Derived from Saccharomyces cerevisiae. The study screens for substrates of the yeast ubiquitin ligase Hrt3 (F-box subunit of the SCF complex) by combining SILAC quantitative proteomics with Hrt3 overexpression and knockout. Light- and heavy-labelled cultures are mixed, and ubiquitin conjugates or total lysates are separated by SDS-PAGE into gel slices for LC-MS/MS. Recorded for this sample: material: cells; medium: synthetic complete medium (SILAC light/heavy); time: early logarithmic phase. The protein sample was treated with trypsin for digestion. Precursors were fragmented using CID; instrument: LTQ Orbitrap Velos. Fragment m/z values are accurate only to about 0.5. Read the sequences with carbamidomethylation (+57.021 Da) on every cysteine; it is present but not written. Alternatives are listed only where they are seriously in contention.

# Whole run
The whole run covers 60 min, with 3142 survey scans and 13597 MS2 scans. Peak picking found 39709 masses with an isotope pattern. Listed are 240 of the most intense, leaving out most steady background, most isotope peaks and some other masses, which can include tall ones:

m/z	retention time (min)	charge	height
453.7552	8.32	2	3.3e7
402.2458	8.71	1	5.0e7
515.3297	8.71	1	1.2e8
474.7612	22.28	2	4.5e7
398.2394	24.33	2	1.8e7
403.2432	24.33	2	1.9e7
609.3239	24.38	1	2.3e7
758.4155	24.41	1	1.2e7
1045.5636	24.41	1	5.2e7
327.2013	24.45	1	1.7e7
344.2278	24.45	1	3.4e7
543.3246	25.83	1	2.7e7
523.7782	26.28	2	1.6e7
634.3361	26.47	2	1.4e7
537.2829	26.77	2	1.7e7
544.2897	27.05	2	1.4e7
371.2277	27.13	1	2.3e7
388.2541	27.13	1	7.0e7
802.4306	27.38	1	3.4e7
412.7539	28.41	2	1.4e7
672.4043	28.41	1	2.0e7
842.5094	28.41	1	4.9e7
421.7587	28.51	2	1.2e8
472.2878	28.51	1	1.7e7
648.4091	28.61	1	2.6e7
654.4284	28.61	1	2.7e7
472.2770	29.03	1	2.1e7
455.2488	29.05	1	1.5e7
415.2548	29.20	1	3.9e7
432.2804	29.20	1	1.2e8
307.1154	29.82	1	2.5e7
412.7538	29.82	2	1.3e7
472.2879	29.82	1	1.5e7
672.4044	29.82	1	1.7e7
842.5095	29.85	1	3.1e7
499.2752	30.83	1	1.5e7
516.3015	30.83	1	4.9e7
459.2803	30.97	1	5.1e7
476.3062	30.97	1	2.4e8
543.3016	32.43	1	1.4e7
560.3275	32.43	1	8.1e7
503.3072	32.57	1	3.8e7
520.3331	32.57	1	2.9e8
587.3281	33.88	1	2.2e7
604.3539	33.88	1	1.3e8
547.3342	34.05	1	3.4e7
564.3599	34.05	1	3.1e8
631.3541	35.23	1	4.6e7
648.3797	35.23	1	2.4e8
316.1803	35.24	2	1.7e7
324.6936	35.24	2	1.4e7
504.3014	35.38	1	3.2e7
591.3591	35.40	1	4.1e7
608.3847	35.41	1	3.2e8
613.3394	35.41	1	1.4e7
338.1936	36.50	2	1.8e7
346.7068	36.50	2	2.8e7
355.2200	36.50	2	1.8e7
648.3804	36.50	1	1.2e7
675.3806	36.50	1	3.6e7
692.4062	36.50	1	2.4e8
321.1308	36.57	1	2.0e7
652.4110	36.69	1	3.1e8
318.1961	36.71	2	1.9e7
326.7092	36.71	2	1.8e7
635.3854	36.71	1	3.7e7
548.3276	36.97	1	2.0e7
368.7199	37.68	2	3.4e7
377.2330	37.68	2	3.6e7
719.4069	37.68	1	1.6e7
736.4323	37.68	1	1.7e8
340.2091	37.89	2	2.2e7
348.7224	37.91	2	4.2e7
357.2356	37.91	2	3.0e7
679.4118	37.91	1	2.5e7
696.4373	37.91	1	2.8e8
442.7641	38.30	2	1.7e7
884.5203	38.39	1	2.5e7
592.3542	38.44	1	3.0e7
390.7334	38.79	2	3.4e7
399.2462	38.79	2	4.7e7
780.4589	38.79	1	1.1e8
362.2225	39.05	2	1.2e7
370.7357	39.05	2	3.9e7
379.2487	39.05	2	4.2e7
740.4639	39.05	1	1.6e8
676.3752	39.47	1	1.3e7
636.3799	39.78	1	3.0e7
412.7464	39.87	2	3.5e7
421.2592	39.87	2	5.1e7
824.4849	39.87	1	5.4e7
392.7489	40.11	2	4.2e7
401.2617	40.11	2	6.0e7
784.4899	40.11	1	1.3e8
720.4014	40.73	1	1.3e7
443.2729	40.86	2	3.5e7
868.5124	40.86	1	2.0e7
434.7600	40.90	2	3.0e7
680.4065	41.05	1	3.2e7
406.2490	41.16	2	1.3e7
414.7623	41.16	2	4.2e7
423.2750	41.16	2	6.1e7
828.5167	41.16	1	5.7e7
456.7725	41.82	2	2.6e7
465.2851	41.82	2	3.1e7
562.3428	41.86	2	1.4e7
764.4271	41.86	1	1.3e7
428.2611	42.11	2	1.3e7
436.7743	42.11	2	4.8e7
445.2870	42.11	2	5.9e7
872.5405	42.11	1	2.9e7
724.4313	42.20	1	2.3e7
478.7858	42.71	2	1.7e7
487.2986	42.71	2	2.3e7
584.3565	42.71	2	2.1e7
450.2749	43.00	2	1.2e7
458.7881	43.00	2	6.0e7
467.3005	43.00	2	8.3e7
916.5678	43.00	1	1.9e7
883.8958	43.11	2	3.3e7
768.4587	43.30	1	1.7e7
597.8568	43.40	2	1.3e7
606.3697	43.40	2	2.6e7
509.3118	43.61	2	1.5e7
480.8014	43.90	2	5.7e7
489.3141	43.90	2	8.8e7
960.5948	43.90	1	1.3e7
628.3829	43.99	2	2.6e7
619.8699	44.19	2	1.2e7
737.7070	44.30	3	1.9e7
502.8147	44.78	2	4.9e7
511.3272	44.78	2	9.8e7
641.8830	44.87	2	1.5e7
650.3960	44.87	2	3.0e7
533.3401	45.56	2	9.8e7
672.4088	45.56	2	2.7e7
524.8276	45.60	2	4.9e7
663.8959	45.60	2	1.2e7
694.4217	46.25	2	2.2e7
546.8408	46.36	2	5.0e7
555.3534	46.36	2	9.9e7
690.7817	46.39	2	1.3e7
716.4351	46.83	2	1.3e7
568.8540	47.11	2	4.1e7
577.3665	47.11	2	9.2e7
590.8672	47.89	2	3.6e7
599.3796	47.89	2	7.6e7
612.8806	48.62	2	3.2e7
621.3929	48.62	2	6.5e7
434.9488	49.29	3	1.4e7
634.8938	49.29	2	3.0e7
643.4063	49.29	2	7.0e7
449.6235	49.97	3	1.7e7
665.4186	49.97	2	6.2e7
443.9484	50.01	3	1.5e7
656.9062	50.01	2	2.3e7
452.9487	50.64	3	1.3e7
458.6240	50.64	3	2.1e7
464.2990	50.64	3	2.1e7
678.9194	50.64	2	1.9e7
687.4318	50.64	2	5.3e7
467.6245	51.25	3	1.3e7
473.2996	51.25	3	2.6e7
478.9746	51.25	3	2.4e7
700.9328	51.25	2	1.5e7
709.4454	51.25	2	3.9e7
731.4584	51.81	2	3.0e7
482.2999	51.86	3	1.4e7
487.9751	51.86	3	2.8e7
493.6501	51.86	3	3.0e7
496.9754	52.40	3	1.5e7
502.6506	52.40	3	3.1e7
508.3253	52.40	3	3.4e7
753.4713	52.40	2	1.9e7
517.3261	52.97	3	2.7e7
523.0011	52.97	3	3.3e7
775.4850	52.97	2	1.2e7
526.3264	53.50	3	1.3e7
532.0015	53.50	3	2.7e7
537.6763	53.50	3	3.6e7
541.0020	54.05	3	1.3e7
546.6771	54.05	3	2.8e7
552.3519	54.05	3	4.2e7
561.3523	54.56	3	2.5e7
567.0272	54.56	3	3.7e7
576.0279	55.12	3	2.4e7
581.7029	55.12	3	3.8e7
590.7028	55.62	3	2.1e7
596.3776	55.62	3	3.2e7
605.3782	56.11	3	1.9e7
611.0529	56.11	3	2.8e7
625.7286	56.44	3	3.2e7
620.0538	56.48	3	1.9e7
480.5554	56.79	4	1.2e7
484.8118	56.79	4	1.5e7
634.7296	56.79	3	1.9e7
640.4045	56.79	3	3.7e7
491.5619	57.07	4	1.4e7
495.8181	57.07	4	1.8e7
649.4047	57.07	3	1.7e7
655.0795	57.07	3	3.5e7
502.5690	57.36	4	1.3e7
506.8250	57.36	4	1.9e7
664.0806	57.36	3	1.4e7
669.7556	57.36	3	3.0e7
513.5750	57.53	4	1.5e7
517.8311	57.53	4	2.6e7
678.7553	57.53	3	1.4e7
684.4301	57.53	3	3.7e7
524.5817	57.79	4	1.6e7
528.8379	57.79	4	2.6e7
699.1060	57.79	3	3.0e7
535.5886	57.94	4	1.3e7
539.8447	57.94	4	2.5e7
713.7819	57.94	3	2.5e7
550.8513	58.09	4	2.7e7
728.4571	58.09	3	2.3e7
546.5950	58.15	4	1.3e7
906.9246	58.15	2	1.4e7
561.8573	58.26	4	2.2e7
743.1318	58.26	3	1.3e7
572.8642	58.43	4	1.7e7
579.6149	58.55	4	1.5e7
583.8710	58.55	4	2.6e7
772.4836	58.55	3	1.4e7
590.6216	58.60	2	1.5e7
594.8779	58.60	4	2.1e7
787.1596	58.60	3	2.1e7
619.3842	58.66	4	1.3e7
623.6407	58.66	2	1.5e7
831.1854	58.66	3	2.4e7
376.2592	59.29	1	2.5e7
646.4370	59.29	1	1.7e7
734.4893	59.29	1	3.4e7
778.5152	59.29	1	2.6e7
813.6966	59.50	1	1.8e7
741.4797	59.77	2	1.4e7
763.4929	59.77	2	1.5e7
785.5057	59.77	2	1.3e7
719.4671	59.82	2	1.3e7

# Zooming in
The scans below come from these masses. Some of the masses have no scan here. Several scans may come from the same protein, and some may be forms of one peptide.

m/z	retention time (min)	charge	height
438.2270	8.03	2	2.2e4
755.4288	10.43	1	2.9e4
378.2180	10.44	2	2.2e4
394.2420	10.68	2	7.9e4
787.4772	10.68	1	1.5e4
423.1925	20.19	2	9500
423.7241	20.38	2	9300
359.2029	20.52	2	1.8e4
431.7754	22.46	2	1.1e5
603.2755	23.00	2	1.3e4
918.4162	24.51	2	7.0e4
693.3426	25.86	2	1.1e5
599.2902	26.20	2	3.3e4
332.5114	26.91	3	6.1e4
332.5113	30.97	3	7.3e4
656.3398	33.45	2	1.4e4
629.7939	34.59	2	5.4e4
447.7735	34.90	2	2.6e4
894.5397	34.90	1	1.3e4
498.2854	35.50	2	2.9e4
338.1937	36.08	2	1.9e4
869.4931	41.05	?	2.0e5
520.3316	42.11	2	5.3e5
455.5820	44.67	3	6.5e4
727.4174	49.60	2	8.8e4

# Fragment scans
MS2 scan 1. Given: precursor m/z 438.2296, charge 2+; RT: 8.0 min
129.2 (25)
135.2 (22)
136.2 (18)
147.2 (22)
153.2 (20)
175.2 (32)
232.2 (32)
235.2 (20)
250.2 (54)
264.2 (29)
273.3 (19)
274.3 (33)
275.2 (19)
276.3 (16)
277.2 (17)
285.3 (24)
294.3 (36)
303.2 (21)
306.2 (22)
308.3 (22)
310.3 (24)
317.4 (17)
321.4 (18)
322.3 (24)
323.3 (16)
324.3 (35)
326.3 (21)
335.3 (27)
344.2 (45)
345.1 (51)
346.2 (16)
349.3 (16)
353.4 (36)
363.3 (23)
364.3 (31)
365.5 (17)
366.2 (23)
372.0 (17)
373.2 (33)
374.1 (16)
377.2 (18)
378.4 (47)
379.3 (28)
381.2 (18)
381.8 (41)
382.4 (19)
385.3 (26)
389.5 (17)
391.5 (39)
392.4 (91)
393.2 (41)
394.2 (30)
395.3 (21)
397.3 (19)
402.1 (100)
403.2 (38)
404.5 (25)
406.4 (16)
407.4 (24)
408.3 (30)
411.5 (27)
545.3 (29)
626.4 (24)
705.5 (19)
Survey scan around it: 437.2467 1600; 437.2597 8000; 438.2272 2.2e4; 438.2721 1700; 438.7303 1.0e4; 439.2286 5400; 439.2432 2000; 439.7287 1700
Interpreted peaks: 250.2 = y2 +PK(+6); 321.4 = y3 +A; 408.3 = y4 +S; 545.3 = y5 +H; 353.4 = y6^2 +C; 381.8 = y7^2 +G; 626.4 = b6; 135.2 = y1-H2O; 232.2 = y2-H2O; 153.2 = y1 or b2-H2O; 303.2 = a3 or y3-H2O; 705.5 = y6 or b7-H2O
Peptide call: LGCHSAPK(+6)
Confidence: very high
Protein: Aspartate-semialdehyde dehydrogenase (HOM2, P13663)

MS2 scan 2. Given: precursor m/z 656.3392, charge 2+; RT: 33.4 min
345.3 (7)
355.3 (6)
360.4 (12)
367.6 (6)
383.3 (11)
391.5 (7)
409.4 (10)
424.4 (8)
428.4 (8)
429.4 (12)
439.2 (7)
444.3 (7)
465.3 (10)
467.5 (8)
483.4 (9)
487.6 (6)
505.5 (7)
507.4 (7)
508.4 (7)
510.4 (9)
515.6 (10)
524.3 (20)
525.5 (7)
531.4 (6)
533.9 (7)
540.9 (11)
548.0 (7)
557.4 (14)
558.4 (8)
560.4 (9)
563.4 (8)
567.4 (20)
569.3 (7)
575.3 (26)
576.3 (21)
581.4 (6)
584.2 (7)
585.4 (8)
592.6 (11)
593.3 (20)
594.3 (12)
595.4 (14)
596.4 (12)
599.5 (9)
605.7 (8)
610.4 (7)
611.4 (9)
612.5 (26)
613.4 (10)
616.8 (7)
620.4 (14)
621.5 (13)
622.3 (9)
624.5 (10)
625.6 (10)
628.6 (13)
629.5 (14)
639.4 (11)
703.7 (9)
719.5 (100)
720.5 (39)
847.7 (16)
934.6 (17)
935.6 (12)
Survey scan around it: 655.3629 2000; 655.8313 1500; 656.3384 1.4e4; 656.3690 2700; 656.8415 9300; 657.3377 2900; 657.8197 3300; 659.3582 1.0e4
Interpreted peaks: 409.4 = y3 +YAR; 508.4 = y4 +V; 719.5 = y6 +PN; 847.7 = y7 +Q; 424.4 = y7^2; 934.6 = y8 +S; 465.3 = b4; 593.3 = b5 +Q; 360.4 = b3-H2O or y6^2; 575.3 = b5-H2O or y10^2; 720.5 = y6 iso1; 935.6 = y8 iso1
Peptide call: YTLSQPNVYAR
Confidence: very high
Protein: Oxysterol-binding protein homolog 7 (OSH7, P38755)

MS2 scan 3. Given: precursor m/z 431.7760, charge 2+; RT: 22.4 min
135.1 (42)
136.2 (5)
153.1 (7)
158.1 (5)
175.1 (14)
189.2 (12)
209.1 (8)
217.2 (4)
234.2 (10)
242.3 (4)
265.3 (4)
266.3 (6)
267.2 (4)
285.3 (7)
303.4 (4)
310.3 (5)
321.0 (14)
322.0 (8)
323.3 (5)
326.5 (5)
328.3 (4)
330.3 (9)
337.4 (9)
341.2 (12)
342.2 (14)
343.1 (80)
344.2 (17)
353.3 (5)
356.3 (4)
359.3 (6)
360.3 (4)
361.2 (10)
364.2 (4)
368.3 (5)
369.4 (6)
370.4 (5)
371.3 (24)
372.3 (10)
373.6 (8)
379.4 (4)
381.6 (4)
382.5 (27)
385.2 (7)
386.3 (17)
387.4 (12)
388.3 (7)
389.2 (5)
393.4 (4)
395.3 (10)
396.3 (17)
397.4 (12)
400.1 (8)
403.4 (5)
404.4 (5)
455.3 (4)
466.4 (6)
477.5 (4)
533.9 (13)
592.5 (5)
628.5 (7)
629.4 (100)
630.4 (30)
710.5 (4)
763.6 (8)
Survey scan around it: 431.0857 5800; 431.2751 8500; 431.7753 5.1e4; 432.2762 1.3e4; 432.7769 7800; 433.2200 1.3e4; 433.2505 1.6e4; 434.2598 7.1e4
Interpreted peaks: 153.1 = y1 +K(+6); 266.3 = y2 +L; 337.4 = y3 +A; 466.4 = y4 +E; 629.4 = y5 +Y; 763.6 = y6 +K(+6); 382.5 = y6^2; 234.2 = b2 +VK(+6); 710.5 = b6; 135.1 = y1-H2O; 217.2 = b2-NH3; 379.4 = b3-H2O; 369.4 = a3; 630.4 = y5 iso1
Peptide call: VK(+6)YEALK(+6)
Confidence: very high
Protein: V-type proton ATPase subunit H (VMA13, P41807)

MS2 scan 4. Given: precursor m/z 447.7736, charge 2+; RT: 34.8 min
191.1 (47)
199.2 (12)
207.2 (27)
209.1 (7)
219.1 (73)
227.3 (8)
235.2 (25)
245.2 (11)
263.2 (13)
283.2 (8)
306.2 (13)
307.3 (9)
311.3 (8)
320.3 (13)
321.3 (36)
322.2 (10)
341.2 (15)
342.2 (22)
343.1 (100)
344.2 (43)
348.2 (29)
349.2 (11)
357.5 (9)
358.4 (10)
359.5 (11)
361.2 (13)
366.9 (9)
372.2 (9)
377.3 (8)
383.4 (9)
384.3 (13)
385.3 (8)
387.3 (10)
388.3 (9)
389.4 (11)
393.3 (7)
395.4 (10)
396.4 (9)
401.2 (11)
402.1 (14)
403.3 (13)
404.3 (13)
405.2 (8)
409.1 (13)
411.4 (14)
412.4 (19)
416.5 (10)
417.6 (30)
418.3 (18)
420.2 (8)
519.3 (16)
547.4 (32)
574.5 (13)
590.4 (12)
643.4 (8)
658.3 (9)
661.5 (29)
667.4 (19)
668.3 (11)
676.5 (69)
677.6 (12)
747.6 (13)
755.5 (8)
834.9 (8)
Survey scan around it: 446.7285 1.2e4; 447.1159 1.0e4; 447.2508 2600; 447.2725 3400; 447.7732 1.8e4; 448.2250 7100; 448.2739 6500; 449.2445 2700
Interpreted peaks: 321.3 = y3 +PAK(+6); 547.4 = y5 +II; 676.5 = y6 +E; 747.6 = y7 +A; 219.1 = b2 +FA; 348.2 = b3 +E; 574.5 = b5 +II; 191.1 = a2; 320.3 = a3; 643.4 = a6; 677.6 = y6 iso1
Peptide call: FAEIIPAK(+6)
Confidence: high
Protein: Citrate synthase, mitochondrial (CIT1, P00890)

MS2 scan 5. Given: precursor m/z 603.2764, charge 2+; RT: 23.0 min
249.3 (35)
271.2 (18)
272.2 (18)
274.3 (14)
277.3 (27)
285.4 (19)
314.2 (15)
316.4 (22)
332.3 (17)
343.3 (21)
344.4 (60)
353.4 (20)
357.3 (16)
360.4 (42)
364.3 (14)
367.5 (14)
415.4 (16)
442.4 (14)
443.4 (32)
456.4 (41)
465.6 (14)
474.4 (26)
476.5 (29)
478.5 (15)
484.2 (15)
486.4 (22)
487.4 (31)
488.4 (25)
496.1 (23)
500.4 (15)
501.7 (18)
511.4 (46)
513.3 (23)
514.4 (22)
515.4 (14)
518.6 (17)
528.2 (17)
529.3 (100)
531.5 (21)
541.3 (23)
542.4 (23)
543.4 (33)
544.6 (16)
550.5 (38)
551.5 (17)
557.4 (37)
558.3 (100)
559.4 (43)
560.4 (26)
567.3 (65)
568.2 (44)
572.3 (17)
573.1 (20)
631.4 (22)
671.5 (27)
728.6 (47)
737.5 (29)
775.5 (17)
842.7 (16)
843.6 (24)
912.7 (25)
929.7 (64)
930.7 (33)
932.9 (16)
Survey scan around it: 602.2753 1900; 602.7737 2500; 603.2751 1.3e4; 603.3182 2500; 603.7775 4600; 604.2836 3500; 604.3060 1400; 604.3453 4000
Interpreted peaks: 443.4 = y4; 558.3 = y5 +D; 671.5 = y6 +I; 728.6 = y7 +G; 929.7 = y9 +SN; 465.6 = y9^2; 277.3 = b2 +FE; 364.3 = b3 +S; 631.4 = b6-NH3; 249.3 = a2; 559.4 = y5 iso1; 930.7 = y9 iso1
Peptide call: FESNGIDGNSR(+10)
Confidence: very high
Protein: Protein arginine N-methyltransferase 1 (HMT1, P38074)

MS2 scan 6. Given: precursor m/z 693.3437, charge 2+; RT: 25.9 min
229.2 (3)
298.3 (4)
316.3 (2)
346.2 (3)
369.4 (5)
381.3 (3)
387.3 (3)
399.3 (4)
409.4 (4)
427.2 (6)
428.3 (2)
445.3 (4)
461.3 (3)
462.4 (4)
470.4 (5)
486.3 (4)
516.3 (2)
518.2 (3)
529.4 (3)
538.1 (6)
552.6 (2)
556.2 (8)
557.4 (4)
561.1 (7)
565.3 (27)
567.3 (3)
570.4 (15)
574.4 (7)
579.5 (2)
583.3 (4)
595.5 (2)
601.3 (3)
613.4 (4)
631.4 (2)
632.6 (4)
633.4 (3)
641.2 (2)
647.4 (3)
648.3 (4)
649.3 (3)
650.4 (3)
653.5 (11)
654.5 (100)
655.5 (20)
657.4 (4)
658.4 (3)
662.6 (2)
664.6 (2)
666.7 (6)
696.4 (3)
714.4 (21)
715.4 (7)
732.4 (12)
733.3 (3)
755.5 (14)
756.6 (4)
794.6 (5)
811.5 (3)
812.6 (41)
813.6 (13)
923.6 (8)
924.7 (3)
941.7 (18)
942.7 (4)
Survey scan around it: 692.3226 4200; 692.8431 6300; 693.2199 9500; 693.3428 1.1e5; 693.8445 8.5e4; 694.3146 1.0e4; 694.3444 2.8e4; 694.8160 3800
Interpreted peaks: 369.4 = y3 +AIR(+10); 470.4 = y4 +T; 654.5 = y6 +PS; 755.5 = y7 +T; 812.6 = y8 +G; 941.7 = y9 +E; 229.2 = b2 +LD; 316.3 = b3 +S; 445.3 = b4 +E; 574.4 = b5 +E; 631.4 = b6 +G; 732.4 = b7 +T; 794.6 = y8-H2O; 923.6 = y9-H2O; 570.4 = y11-H2O^2; 427.2 = b4-H2O; 556.2 = b5-H2O; 613.4 = b6-H2O; 714.4 = b7-H2O; 811.5 = b8-H2O; 428.3 = b4-H2O iso1; 655.5 = y6 iso1; 715.4 = b7-H2O iso1; 733.3 = b7 iso1; 756.6 = y7 iso1; 813.6 = y8 iso1; 924.7 = y9-H2O iso1; 942.7 = y9 iso1
Peptide call: LDSEEGTPSTAIR(+10)
Confidence: very high
Protein: Cyclin-dependent protein kinase PHO85 (PHO85, P17157)

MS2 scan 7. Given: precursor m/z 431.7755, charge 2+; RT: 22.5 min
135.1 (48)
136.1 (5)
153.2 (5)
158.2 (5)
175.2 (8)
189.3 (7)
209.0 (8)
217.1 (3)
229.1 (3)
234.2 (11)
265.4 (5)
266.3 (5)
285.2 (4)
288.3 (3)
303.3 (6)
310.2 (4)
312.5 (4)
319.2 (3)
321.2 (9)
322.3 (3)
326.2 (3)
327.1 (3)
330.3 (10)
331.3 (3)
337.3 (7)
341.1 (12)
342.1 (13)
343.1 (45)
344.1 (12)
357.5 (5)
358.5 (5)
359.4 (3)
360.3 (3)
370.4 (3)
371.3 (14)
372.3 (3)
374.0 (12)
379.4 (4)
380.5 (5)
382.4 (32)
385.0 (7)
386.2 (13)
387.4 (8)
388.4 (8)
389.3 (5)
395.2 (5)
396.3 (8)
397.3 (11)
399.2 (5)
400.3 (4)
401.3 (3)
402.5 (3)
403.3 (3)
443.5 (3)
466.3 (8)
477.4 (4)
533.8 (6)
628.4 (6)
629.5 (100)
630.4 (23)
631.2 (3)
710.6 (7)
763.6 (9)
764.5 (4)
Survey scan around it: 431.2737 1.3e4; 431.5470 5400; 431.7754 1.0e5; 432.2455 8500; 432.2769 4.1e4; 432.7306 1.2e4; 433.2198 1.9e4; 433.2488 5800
Same precursor as scan 3 and at about the same time. Shared peaks include that scan's b6, y1, y2, y3, y4, y5, y6 and y6^2.
Interpreted peaks: 153.2 = y1 +K(+6); 266.3 = y2 +L; 337.3 = y3 +A; 466.3 = y4 +E; 629.5 = y5 +Y; 763.6 = y6 +K(+6); 382.4 = y6^2; 234.2 = b2 +VK(+6); 397.3 = b3 +Y; 710.6 = b6 +EAL; 135.1 = y1-H2O; 217.1 = b2-NH3; 379.4 = b3-H2O; 630.4 = y5 iso1; 764.5 = y6 iso1
Peptide call: VK(+6)YEALK(+6)
Confidence: very high
Protein: V-type proton ATPase subunit H (VMA13, P41807)

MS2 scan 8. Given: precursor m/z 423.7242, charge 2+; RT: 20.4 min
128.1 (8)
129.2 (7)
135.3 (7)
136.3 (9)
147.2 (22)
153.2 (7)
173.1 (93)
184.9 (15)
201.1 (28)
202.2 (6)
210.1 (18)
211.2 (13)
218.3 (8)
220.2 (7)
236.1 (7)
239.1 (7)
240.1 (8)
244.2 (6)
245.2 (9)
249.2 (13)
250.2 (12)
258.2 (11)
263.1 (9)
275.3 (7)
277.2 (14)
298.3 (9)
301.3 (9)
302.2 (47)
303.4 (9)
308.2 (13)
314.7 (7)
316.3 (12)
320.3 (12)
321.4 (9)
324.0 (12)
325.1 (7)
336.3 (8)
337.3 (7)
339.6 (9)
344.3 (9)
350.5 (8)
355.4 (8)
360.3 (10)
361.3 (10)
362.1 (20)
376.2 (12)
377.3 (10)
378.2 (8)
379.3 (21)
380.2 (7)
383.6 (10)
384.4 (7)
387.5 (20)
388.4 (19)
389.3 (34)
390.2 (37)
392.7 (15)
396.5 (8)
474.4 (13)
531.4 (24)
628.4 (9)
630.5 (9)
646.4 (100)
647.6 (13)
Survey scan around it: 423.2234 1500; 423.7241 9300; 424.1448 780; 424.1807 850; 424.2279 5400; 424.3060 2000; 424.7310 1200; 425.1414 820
Interpreted peaks: 153.2 = y1 +K(+6); 474.4 = y4 +PSH; 531.4 = y5 +G; 646.4 = y6 +D; 201.1 = b2 +TV; 316.3 = b3 +D; 135.3 = y1-H2O; 360.3 = y3-NH3; 298.3 = b3-H2O; 173.1 = a2
Peptide call: TVDGPSHK(+6)
Confidence: very high
Protein: Glyceraldehyde-3-phosphate dehydrogenase 3 (TDH3, P00359) (or a close relative)

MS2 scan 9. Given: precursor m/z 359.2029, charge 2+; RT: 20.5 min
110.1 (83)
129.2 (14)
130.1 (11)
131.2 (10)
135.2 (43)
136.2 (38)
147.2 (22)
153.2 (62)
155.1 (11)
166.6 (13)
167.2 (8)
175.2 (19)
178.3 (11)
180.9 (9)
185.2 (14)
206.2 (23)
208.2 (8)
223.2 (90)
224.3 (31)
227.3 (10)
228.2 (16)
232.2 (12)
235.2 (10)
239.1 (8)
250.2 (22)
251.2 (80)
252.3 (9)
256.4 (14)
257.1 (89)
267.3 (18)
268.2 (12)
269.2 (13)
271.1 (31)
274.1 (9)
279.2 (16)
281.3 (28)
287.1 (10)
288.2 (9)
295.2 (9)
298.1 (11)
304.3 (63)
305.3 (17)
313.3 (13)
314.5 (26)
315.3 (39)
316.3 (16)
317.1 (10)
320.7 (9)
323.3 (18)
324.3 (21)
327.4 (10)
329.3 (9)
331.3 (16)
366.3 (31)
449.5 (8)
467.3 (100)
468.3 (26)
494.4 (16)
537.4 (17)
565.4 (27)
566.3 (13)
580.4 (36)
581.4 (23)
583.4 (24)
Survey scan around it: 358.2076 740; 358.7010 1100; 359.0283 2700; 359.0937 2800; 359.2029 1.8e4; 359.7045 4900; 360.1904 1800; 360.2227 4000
Interpreted peaks: 153.2 = y1 +K(+6); 224.3 = y2 +A; 281.3 = y3 +G; 467.3 = y5 +DA; 580.4 = y6 +I; 251.2 = b2 +HI; 366.3 = b3 +D; 494.4 = b5 +AG; 565.4 = b6 +A; 135.2 = y1-H2O; 223.2 = a2; 468.3 = y5 iso1; 566.3 = b6 iso1
Peptide call: HIDAGAK(+6)
Confidence: very high
Protein: Glyceraldehyde-3-phosphate dehydrogenase 3 (TDH3, P00359) (or a close relative)

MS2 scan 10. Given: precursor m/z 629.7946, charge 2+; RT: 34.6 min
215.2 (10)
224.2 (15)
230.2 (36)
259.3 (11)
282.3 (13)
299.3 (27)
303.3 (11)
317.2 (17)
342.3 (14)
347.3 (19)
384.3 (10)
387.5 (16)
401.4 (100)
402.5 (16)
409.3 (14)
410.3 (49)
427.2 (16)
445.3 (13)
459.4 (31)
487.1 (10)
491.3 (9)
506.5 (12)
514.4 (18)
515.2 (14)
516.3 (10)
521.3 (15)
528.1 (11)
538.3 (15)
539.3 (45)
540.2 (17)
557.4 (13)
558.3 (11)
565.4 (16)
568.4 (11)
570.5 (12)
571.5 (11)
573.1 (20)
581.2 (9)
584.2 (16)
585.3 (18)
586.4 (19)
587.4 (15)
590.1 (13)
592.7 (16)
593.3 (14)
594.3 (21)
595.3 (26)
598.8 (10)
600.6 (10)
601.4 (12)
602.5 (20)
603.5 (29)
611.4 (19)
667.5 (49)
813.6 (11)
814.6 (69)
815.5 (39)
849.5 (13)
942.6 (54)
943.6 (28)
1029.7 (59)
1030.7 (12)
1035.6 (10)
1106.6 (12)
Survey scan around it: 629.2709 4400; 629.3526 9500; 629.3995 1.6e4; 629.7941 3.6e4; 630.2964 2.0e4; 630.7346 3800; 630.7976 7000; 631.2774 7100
Interpreted peaks: 224.2 = y2 +AK(+6); 410.3 = y3 +W; 539.3 = y4 +E; 667.5 = y5 +Q; 814.6 = y6 +F; 942.6 = y7 +Q; 1029.7 = y8 +S; 573.1 = y9^2 +D; 230.2 = b2 +ND; 317.2 = b3 +S; 445.3 = b4 +Q; 849.5 = b7 +FQE; 1035.6 = b8 +W; 1106.6 = b9 +A; 521.3 = y4-H2O; 299.3 = b3-H2O; 427.2 = b4-H2O; 540.2 = y4 iso1; 815.5 = y6 iso1; 943.6 = y7 iso1; 1030.7 = y8 iso1
Peptide call: NDSQFQEWAK(+6)
Confidence: very high
Protein: Protein PAL1 (PAL1, Q05518)

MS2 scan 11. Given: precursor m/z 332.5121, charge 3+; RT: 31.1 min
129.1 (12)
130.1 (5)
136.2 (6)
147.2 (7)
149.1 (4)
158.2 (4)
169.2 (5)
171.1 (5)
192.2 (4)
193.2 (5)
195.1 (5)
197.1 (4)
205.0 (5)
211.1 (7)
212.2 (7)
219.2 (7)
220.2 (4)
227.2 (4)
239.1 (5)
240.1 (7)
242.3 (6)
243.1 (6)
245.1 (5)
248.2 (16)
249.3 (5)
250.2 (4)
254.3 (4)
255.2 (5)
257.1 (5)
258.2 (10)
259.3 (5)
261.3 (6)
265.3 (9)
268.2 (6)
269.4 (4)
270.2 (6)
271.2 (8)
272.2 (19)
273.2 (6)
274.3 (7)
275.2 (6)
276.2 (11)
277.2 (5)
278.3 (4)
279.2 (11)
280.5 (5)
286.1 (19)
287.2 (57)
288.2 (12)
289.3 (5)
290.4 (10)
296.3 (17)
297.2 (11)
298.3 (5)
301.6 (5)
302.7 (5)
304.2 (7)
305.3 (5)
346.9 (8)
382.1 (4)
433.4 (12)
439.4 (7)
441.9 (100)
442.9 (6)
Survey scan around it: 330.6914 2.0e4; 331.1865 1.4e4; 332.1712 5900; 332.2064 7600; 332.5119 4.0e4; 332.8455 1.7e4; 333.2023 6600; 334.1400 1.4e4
Interpreted peaks: 147.2 = y1 +K; 129.1 = b2 +AG; 248.2 = a3; 258.2 = b3-H2O or y2-H2O; 276.2 = y2 or b3
Peptide call: AGM(ox)LAFLEK
Confidence: moderate
Protein: Myosin-4 (MYO4, P32492), if the peptide is right

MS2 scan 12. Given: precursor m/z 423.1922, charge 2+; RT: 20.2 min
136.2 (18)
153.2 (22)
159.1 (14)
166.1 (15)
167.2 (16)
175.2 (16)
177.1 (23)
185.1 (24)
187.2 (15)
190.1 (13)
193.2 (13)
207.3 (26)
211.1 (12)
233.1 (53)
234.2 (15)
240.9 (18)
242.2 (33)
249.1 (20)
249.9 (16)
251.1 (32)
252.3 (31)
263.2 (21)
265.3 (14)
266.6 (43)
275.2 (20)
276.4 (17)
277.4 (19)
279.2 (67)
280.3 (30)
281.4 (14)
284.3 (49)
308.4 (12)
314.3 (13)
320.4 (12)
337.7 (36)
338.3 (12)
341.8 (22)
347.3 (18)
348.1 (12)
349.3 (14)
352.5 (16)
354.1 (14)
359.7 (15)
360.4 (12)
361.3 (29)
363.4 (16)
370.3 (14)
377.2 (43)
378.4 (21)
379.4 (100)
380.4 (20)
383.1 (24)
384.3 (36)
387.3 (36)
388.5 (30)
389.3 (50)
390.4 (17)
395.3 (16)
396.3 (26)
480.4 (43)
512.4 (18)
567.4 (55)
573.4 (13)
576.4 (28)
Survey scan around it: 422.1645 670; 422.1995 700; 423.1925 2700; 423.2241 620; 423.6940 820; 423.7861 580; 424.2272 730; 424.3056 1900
Interpreted peaks: 185.1 = y1 +R(+10); 242.2 = y2 +G; 379.4 = y3 +H; 480.4 = y4 +T; 567.4 = y5 +S; 284.3 = y5^2; 279.2 = b2 +YD; 167.2 = y1-H2O; 361.3 = y3-H2O; 251.1 = a2; 338.3 = a3; 380.4 = y3 iso1
Peptide call: YDSTHGR(+10)
Confidence: very high
Protein: Glyceraldehyde-3-phosphate dehydrogenase 3 (TDH3, P00359) (or a close relative)

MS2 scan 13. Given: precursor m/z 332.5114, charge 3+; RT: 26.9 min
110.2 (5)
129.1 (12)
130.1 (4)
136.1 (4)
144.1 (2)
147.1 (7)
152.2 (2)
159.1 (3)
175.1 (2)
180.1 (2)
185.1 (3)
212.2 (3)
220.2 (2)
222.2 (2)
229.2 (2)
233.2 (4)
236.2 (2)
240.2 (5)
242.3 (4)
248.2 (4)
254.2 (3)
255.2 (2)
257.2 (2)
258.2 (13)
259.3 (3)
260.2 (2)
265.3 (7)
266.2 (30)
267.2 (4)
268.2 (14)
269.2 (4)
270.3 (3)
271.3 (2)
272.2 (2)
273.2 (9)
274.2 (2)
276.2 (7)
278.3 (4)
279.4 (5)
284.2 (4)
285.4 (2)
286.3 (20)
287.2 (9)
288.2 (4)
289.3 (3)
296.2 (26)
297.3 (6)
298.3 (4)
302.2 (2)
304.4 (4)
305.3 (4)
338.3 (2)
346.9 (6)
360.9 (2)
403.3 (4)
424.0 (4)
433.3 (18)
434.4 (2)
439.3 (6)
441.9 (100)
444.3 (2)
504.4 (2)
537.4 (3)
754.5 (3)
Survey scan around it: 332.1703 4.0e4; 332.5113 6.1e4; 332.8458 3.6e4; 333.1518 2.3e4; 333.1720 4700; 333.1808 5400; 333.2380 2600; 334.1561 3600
Interpreted peaks: 147.1 = y1 +K; 129.1 = b2 +AG; 248.2 = a3; 258.2 = y2-H2O or b3-H2O
Peptide call: AGM(ox)LAFLEK
Confidence: low
Other contenders: IKEWYEK (very low)
The evidence is split between these peptides.
Protein: Myosin-4 (MYO4, P32492), if the peptide is right

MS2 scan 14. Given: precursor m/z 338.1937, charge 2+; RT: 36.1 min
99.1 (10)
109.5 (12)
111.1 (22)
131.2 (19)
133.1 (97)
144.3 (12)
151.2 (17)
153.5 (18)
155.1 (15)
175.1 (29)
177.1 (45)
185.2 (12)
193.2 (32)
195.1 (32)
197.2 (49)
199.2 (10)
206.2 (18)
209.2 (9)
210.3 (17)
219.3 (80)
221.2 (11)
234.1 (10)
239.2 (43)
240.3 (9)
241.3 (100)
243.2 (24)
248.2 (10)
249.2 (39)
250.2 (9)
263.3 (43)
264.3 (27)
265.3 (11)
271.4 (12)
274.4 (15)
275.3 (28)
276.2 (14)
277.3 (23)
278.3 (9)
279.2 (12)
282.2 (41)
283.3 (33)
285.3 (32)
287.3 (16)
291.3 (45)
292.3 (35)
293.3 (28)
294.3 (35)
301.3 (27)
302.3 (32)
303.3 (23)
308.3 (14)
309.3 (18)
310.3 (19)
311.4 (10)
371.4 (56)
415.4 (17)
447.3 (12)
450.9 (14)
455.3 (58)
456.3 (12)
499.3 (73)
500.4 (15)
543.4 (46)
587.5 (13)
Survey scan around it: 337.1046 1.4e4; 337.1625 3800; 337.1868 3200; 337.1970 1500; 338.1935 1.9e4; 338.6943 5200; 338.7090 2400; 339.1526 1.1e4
Interpreted peaks: no ion series assigned
Peptide call: no confident match

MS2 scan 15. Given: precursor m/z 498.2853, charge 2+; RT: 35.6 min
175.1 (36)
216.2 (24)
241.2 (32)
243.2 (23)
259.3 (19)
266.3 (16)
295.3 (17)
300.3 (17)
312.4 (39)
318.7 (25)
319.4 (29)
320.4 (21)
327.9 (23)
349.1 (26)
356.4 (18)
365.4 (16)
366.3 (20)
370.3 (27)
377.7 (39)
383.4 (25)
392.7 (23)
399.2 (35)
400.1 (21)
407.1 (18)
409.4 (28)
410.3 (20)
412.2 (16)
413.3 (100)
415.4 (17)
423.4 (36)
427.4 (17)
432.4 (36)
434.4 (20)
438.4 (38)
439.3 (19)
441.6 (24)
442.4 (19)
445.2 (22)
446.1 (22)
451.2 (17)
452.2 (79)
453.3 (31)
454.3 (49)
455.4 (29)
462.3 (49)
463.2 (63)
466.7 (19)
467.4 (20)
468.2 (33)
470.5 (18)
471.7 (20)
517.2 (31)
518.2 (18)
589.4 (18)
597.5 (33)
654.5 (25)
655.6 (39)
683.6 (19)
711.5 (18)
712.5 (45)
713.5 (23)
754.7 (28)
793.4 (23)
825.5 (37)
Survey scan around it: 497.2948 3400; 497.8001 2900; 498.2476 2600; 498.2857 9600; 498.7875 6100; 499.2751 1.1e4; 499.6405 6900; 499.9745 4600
Interpreted peaks: 175.1 = y1 +R; 312.4 = y2 +H; 383.4 = y3 +A; 597.5 = y5 +IT; 712.5 = y6 +D; 825.5 = y7 +I; 413.3 = y7^2; 399.2 = b4; 365.4 = y3-H2O; 266.3 = b3-H2O; 713.5 = y6 iso1
Peptide call: GLIDITAHR
Confidence: very high
Protein: BEM1-interacting protein 1 (BOI1, P38041) (or a close relative)

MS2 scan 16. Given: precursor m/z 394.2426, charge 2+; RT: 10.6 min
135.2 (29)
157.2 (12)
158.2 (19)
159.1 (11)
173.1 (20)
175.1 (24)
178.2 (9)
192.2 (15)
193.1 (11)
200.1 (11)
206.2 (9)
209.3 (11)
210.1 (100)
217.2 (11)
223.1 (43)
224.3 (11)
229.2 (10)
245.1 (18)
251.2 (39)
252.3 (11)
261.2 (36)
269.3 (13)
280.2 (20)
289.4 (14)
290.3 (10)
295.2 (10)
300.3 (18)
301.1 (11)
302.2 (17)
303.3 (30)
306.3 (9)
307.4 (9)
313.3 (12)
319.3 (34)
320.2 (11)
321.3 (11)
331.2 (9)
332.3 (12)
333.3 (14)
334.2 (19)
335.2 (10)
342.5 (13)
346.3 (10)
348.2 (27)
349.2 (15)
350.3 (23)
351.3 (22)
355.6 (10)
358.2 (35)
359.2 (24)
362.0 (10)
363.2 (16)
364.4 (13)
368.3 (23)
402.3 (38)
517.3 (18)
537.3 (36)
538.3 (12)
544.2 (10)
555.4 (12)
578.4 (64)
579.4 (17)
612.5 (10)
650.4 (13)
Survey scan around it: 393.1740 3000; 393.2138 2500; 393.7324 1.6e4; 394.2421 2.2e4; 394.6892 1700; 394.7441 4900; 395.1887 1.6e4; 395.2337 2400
Interpreted peaks: 210.1 = y2 +GK(+6); 537.3 = y5 +IVD; 650.4 = y6 +I; 251.2 = b2 +HI; 578.4 = b5 +IVD; 135.2 = y1-H2O; 346.3 = b3-H2O; 223.1 = a2; 538.3 = y5 iso1; 579.4 = b5 iso1
Peptide call: HIIVDGK(+6)
Confidence: high
Protein: Glyceraldehyde-3-phosphate dehydrogenase 3 (TDH3, P00359)

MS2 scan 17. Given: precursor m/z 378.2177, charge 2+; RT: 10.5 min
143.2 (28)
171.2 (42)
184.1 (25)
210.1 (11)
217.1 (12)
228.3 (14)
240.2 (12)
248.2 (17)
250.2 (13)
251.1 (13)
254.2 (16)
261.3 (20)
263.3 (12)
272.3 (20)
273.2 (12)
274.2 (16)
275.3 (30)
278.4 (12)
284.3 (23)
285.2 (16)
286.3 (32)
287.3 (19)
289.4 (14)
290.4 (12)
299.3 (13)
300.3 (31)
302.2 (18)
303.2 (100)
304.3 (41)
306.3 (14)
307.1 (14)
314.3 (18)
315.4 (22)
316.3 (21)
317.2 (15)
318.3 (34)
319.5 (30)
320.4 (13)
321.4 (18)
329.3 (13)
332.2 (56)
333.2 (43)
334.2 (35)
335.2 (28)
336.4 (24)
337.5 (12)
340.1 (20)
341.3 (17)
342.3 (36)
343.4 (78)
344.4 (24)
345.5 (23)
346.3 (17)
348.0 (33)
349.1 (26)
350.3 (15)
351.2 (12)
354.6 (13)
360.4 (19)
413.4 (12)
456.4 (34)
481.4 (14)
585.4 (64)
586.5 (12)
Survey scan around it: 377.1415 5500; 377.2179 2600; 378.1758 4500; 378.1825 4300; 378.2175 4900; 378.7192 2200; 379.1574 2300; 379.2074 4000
Interpreted peaks: 343.4 = y3 +ASR(+10); 456.4 = y4 +L; 585.4 = y5 +E; 171.2 = b2 +VA; 300.3 = b3 +E; 413.4 = b4 +L; 254.2 = y2-H2O; 143.2 = a2; 272.3 = y2 or a3; 586.5 = y5 iso1
Peptide call: VAELASR(+10)
Confidence: high
Protein: Plasma membrane ATPase 1 (PMA1, P05030) (or a close relative)

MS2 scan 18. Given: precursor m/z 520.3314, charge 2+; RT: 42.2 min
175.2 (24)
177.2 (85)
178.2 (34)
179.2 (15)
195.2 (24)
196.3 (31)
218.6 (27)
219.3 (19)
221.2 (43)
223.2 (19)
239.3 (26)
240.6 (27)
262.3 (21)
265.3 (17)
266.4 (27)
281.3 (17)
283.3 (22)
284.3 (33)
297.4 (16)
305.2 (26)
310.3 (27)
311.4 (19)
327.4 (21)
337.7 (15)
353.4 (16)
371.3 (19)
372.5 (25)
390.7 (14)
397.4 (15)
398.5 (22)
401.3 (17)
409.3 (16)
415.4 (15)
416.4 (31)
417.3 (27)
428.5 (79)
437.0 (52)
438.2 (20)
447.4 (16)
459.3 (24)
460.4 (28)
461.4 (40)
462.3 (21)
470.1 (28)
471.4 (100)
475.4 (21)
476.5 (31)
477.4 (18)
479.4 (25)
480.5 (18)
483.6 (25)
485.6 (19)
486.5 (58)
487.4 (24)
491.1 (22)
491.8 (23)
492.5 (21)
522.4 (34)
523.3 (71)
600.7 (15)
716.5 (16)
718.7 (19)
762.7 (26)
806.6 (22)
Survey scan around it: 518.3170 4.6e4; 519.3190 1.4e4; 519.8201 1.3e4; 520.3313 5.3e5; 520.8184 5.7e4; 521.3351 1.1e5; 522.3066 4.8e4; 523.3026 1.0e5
Interpreted peaks: no ion series assigned
Peptide call: no reliable match

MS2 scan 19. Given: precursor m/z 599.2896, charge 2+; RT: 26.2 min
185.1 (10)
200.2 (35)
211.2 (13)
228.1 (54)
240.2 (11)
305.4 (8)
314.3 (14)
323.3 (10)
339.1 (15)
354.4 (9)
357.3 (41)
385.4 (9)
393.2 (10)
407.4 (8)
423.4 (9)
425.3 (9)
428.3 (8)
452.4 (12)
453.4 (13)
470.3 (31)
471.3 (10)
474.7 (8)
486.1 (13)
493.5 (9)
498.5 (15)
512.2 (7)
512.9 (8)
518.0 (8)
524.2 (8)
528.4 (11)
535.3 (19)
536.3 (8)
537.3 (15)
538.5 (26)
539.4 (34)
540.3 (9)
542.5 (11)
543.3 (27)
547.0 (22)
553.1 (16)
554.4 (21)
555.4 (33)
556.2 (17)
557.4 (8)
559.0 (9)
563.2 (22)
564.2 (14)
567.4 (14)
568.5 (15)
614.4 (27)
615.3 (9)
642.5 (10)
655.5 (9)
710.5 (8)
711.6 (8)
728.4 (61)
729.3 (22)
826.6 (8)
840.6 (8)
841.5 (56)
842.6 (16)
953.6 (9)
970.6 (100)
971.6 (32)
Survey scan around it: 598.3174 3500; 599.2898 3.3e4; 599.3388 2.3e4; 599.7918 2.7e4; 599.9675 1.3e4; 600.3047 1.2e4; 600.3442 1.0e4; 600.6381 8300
Interpreted peaks: 185.1 = y1 +R(+10); 314.3 = y2 +E; 428.3 = y3 +N; 543.3 = y4 +D; 614.4 = y5 +A; 728.4 = y6 +N; 841.5 = y7 +L; 970.6 = y8 +E; 542.5 = y9^2 +I; 228.1 = b2 +NI; 357.3 = b3 +E; 470.3 = b4 +L; 655.5 = b6 +NA; 710.5 = y6-H2O; 211.2 = b2-NH3; 452.4 = b4-H2O; 453.4 = b4-NH3; 567.4 = b5-NH3; 200.2 = a2; 471.3 = b4 iso1; 615.3 = y5 iso1; 729.3 = y6 iso1; 842.6 = y7 iso1; 971.6 = y8 iso1
Peptide call: NIELNADNER(+10)
Confidence: very high
Protein: Vacuolar amino acid transporter 1 (AVT1, P47082)

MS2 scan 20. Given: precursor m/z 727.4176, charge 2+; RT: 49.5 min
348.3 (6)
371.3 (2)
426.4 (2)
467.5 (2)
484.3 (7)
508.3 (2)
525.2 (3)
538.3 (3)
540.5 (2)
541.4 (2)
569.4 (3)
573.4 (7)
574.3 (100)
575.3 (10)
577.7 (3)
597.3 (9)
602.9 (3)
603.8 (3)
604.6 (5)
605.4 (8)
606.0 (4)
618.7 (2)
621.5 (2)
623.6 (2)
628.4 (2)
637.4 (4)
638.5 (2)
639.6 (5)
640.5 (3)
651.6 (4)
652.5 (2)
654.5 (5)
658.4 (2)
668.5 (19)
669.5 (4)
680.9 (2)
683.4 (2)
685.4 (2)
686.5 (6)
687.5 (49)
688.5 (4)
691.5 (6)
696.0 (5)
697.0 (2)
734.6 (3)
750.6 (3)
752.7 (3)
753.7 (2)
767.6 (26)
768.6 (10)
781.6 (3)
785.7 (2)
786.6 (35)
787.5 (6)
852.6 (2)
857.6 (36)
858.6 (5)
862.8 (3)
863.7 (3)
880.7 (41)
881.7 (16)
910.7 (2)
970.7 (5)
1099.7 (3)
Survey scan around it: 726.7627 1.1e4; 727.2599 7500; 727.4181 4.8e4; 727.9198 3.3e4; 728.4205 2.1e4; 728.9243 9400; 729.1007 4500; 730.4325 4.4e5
Interpreted peaks: 348.3 = y2 +YR(+10); 574.3 = y4 +PE; 687.5 = y5 +I; 786.6 = y6 +V; 857.6 = y7 +A; 1099.7 = y9 +EL; 484.3 = b4; 597.3 = b5 +L; 668.5 = b6 +A; 767.6 = b7 +V; 880.7 = b8 +I; 467.5 = b4-NH3; 750.6 = b7-NH3; 569.4 = a5; 852.6 = a8; 575.3 = y4 iso1; 688.5 = y5 iso1; 768.6 = b7 iso1; 787.5 = y6 iso1; 858.6 = y7 iso1; 881.7 = b8 iso1
Peptide call: LLQELAVIPEYR(+10)
Confidence: very high
Protein: V-type proton ATPase subunit H (VMA13, P41807)

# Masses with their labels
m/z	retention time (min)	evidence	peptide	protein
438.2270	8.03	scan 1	LGCHSAPK(+6)	HOM2
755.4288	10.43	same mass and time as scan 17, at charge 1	VAELASR(+10)	PMA1 (or a close relative)
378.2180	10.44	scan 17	VAELASR(+10)	PMA1 (or a close relative)
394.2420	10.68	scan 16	HIIVDGK(+6)	TDH3
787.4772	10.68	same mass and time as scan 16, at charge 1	HIIVDGK(+6)	TDH3
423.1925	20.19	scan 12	YDSTHGR(+10)	TDH3 (or a close relative)
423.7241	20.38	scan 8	TVDGPSHK(+6)	TDH3 (or a close relative)
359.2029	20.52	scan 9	HIDAGAK(+6)	TDH3 (or a close relative)
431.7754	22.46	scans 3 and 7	VK(+6)YEALK(+6)	VMA13
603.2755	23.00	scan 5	FESNGIDGNSR(+10)	HMT1
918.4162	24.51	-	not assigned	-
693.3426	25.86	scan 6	LDSEEGTPSTAIR(+10)	PHO85
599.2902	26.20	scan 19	NIELNADNER(+10)	AVT1
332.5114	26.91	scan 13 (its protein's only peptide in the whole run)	AGM(ox)LAFLEK (only a guess)	MYO4, if the peptide is right (rests on one peptide)
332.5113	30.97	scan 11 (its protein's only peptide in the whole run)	AGM(ox)LAFLEK (uncertain)	MYO4, if the peptide is right (rests on one peptide)
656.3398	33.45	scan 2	YTLSQPNVYAR	OSH7
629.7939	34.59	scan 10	NDSQFQEWAK(+6)	PAL1
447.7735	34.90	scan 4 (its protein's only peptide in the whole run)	FAEIIPAK(+6)	CIT1 (rests on one peptide)
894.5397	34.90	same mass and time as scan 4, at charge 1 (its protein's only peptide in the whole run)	FAEIIPAK(+6)	CIT1 (rests on one peptide)
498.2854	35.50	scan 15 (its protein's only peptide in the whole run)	GLIDITAHR	BOI1 (or a close relative) (rests on one peptide)
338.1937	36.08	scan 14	not assigned	-
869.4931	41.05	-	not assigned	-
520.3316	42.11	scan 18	not assigned	-
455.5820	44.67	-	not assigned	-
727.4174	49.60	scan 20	LLQELAVIPEYR(+10)	VMA13

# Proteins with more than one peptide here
- Scans 3, 7 and 20: 2 peptides of V-type proton ATPase subunit H (VMA13, P41807). These scans cover residues 189-200 and 461-467 of its 478 residues.
- Scans 8, 9, 12 and 16: 4 peptides of Glyceraldehyde-3-phosphate dehydrogenase 3 (TDH3, P00359). These scans cover residues 47-53, 64-70, 109-115 and 185-192 of its 332 residues. 3 of the peptides could also come from a close relative.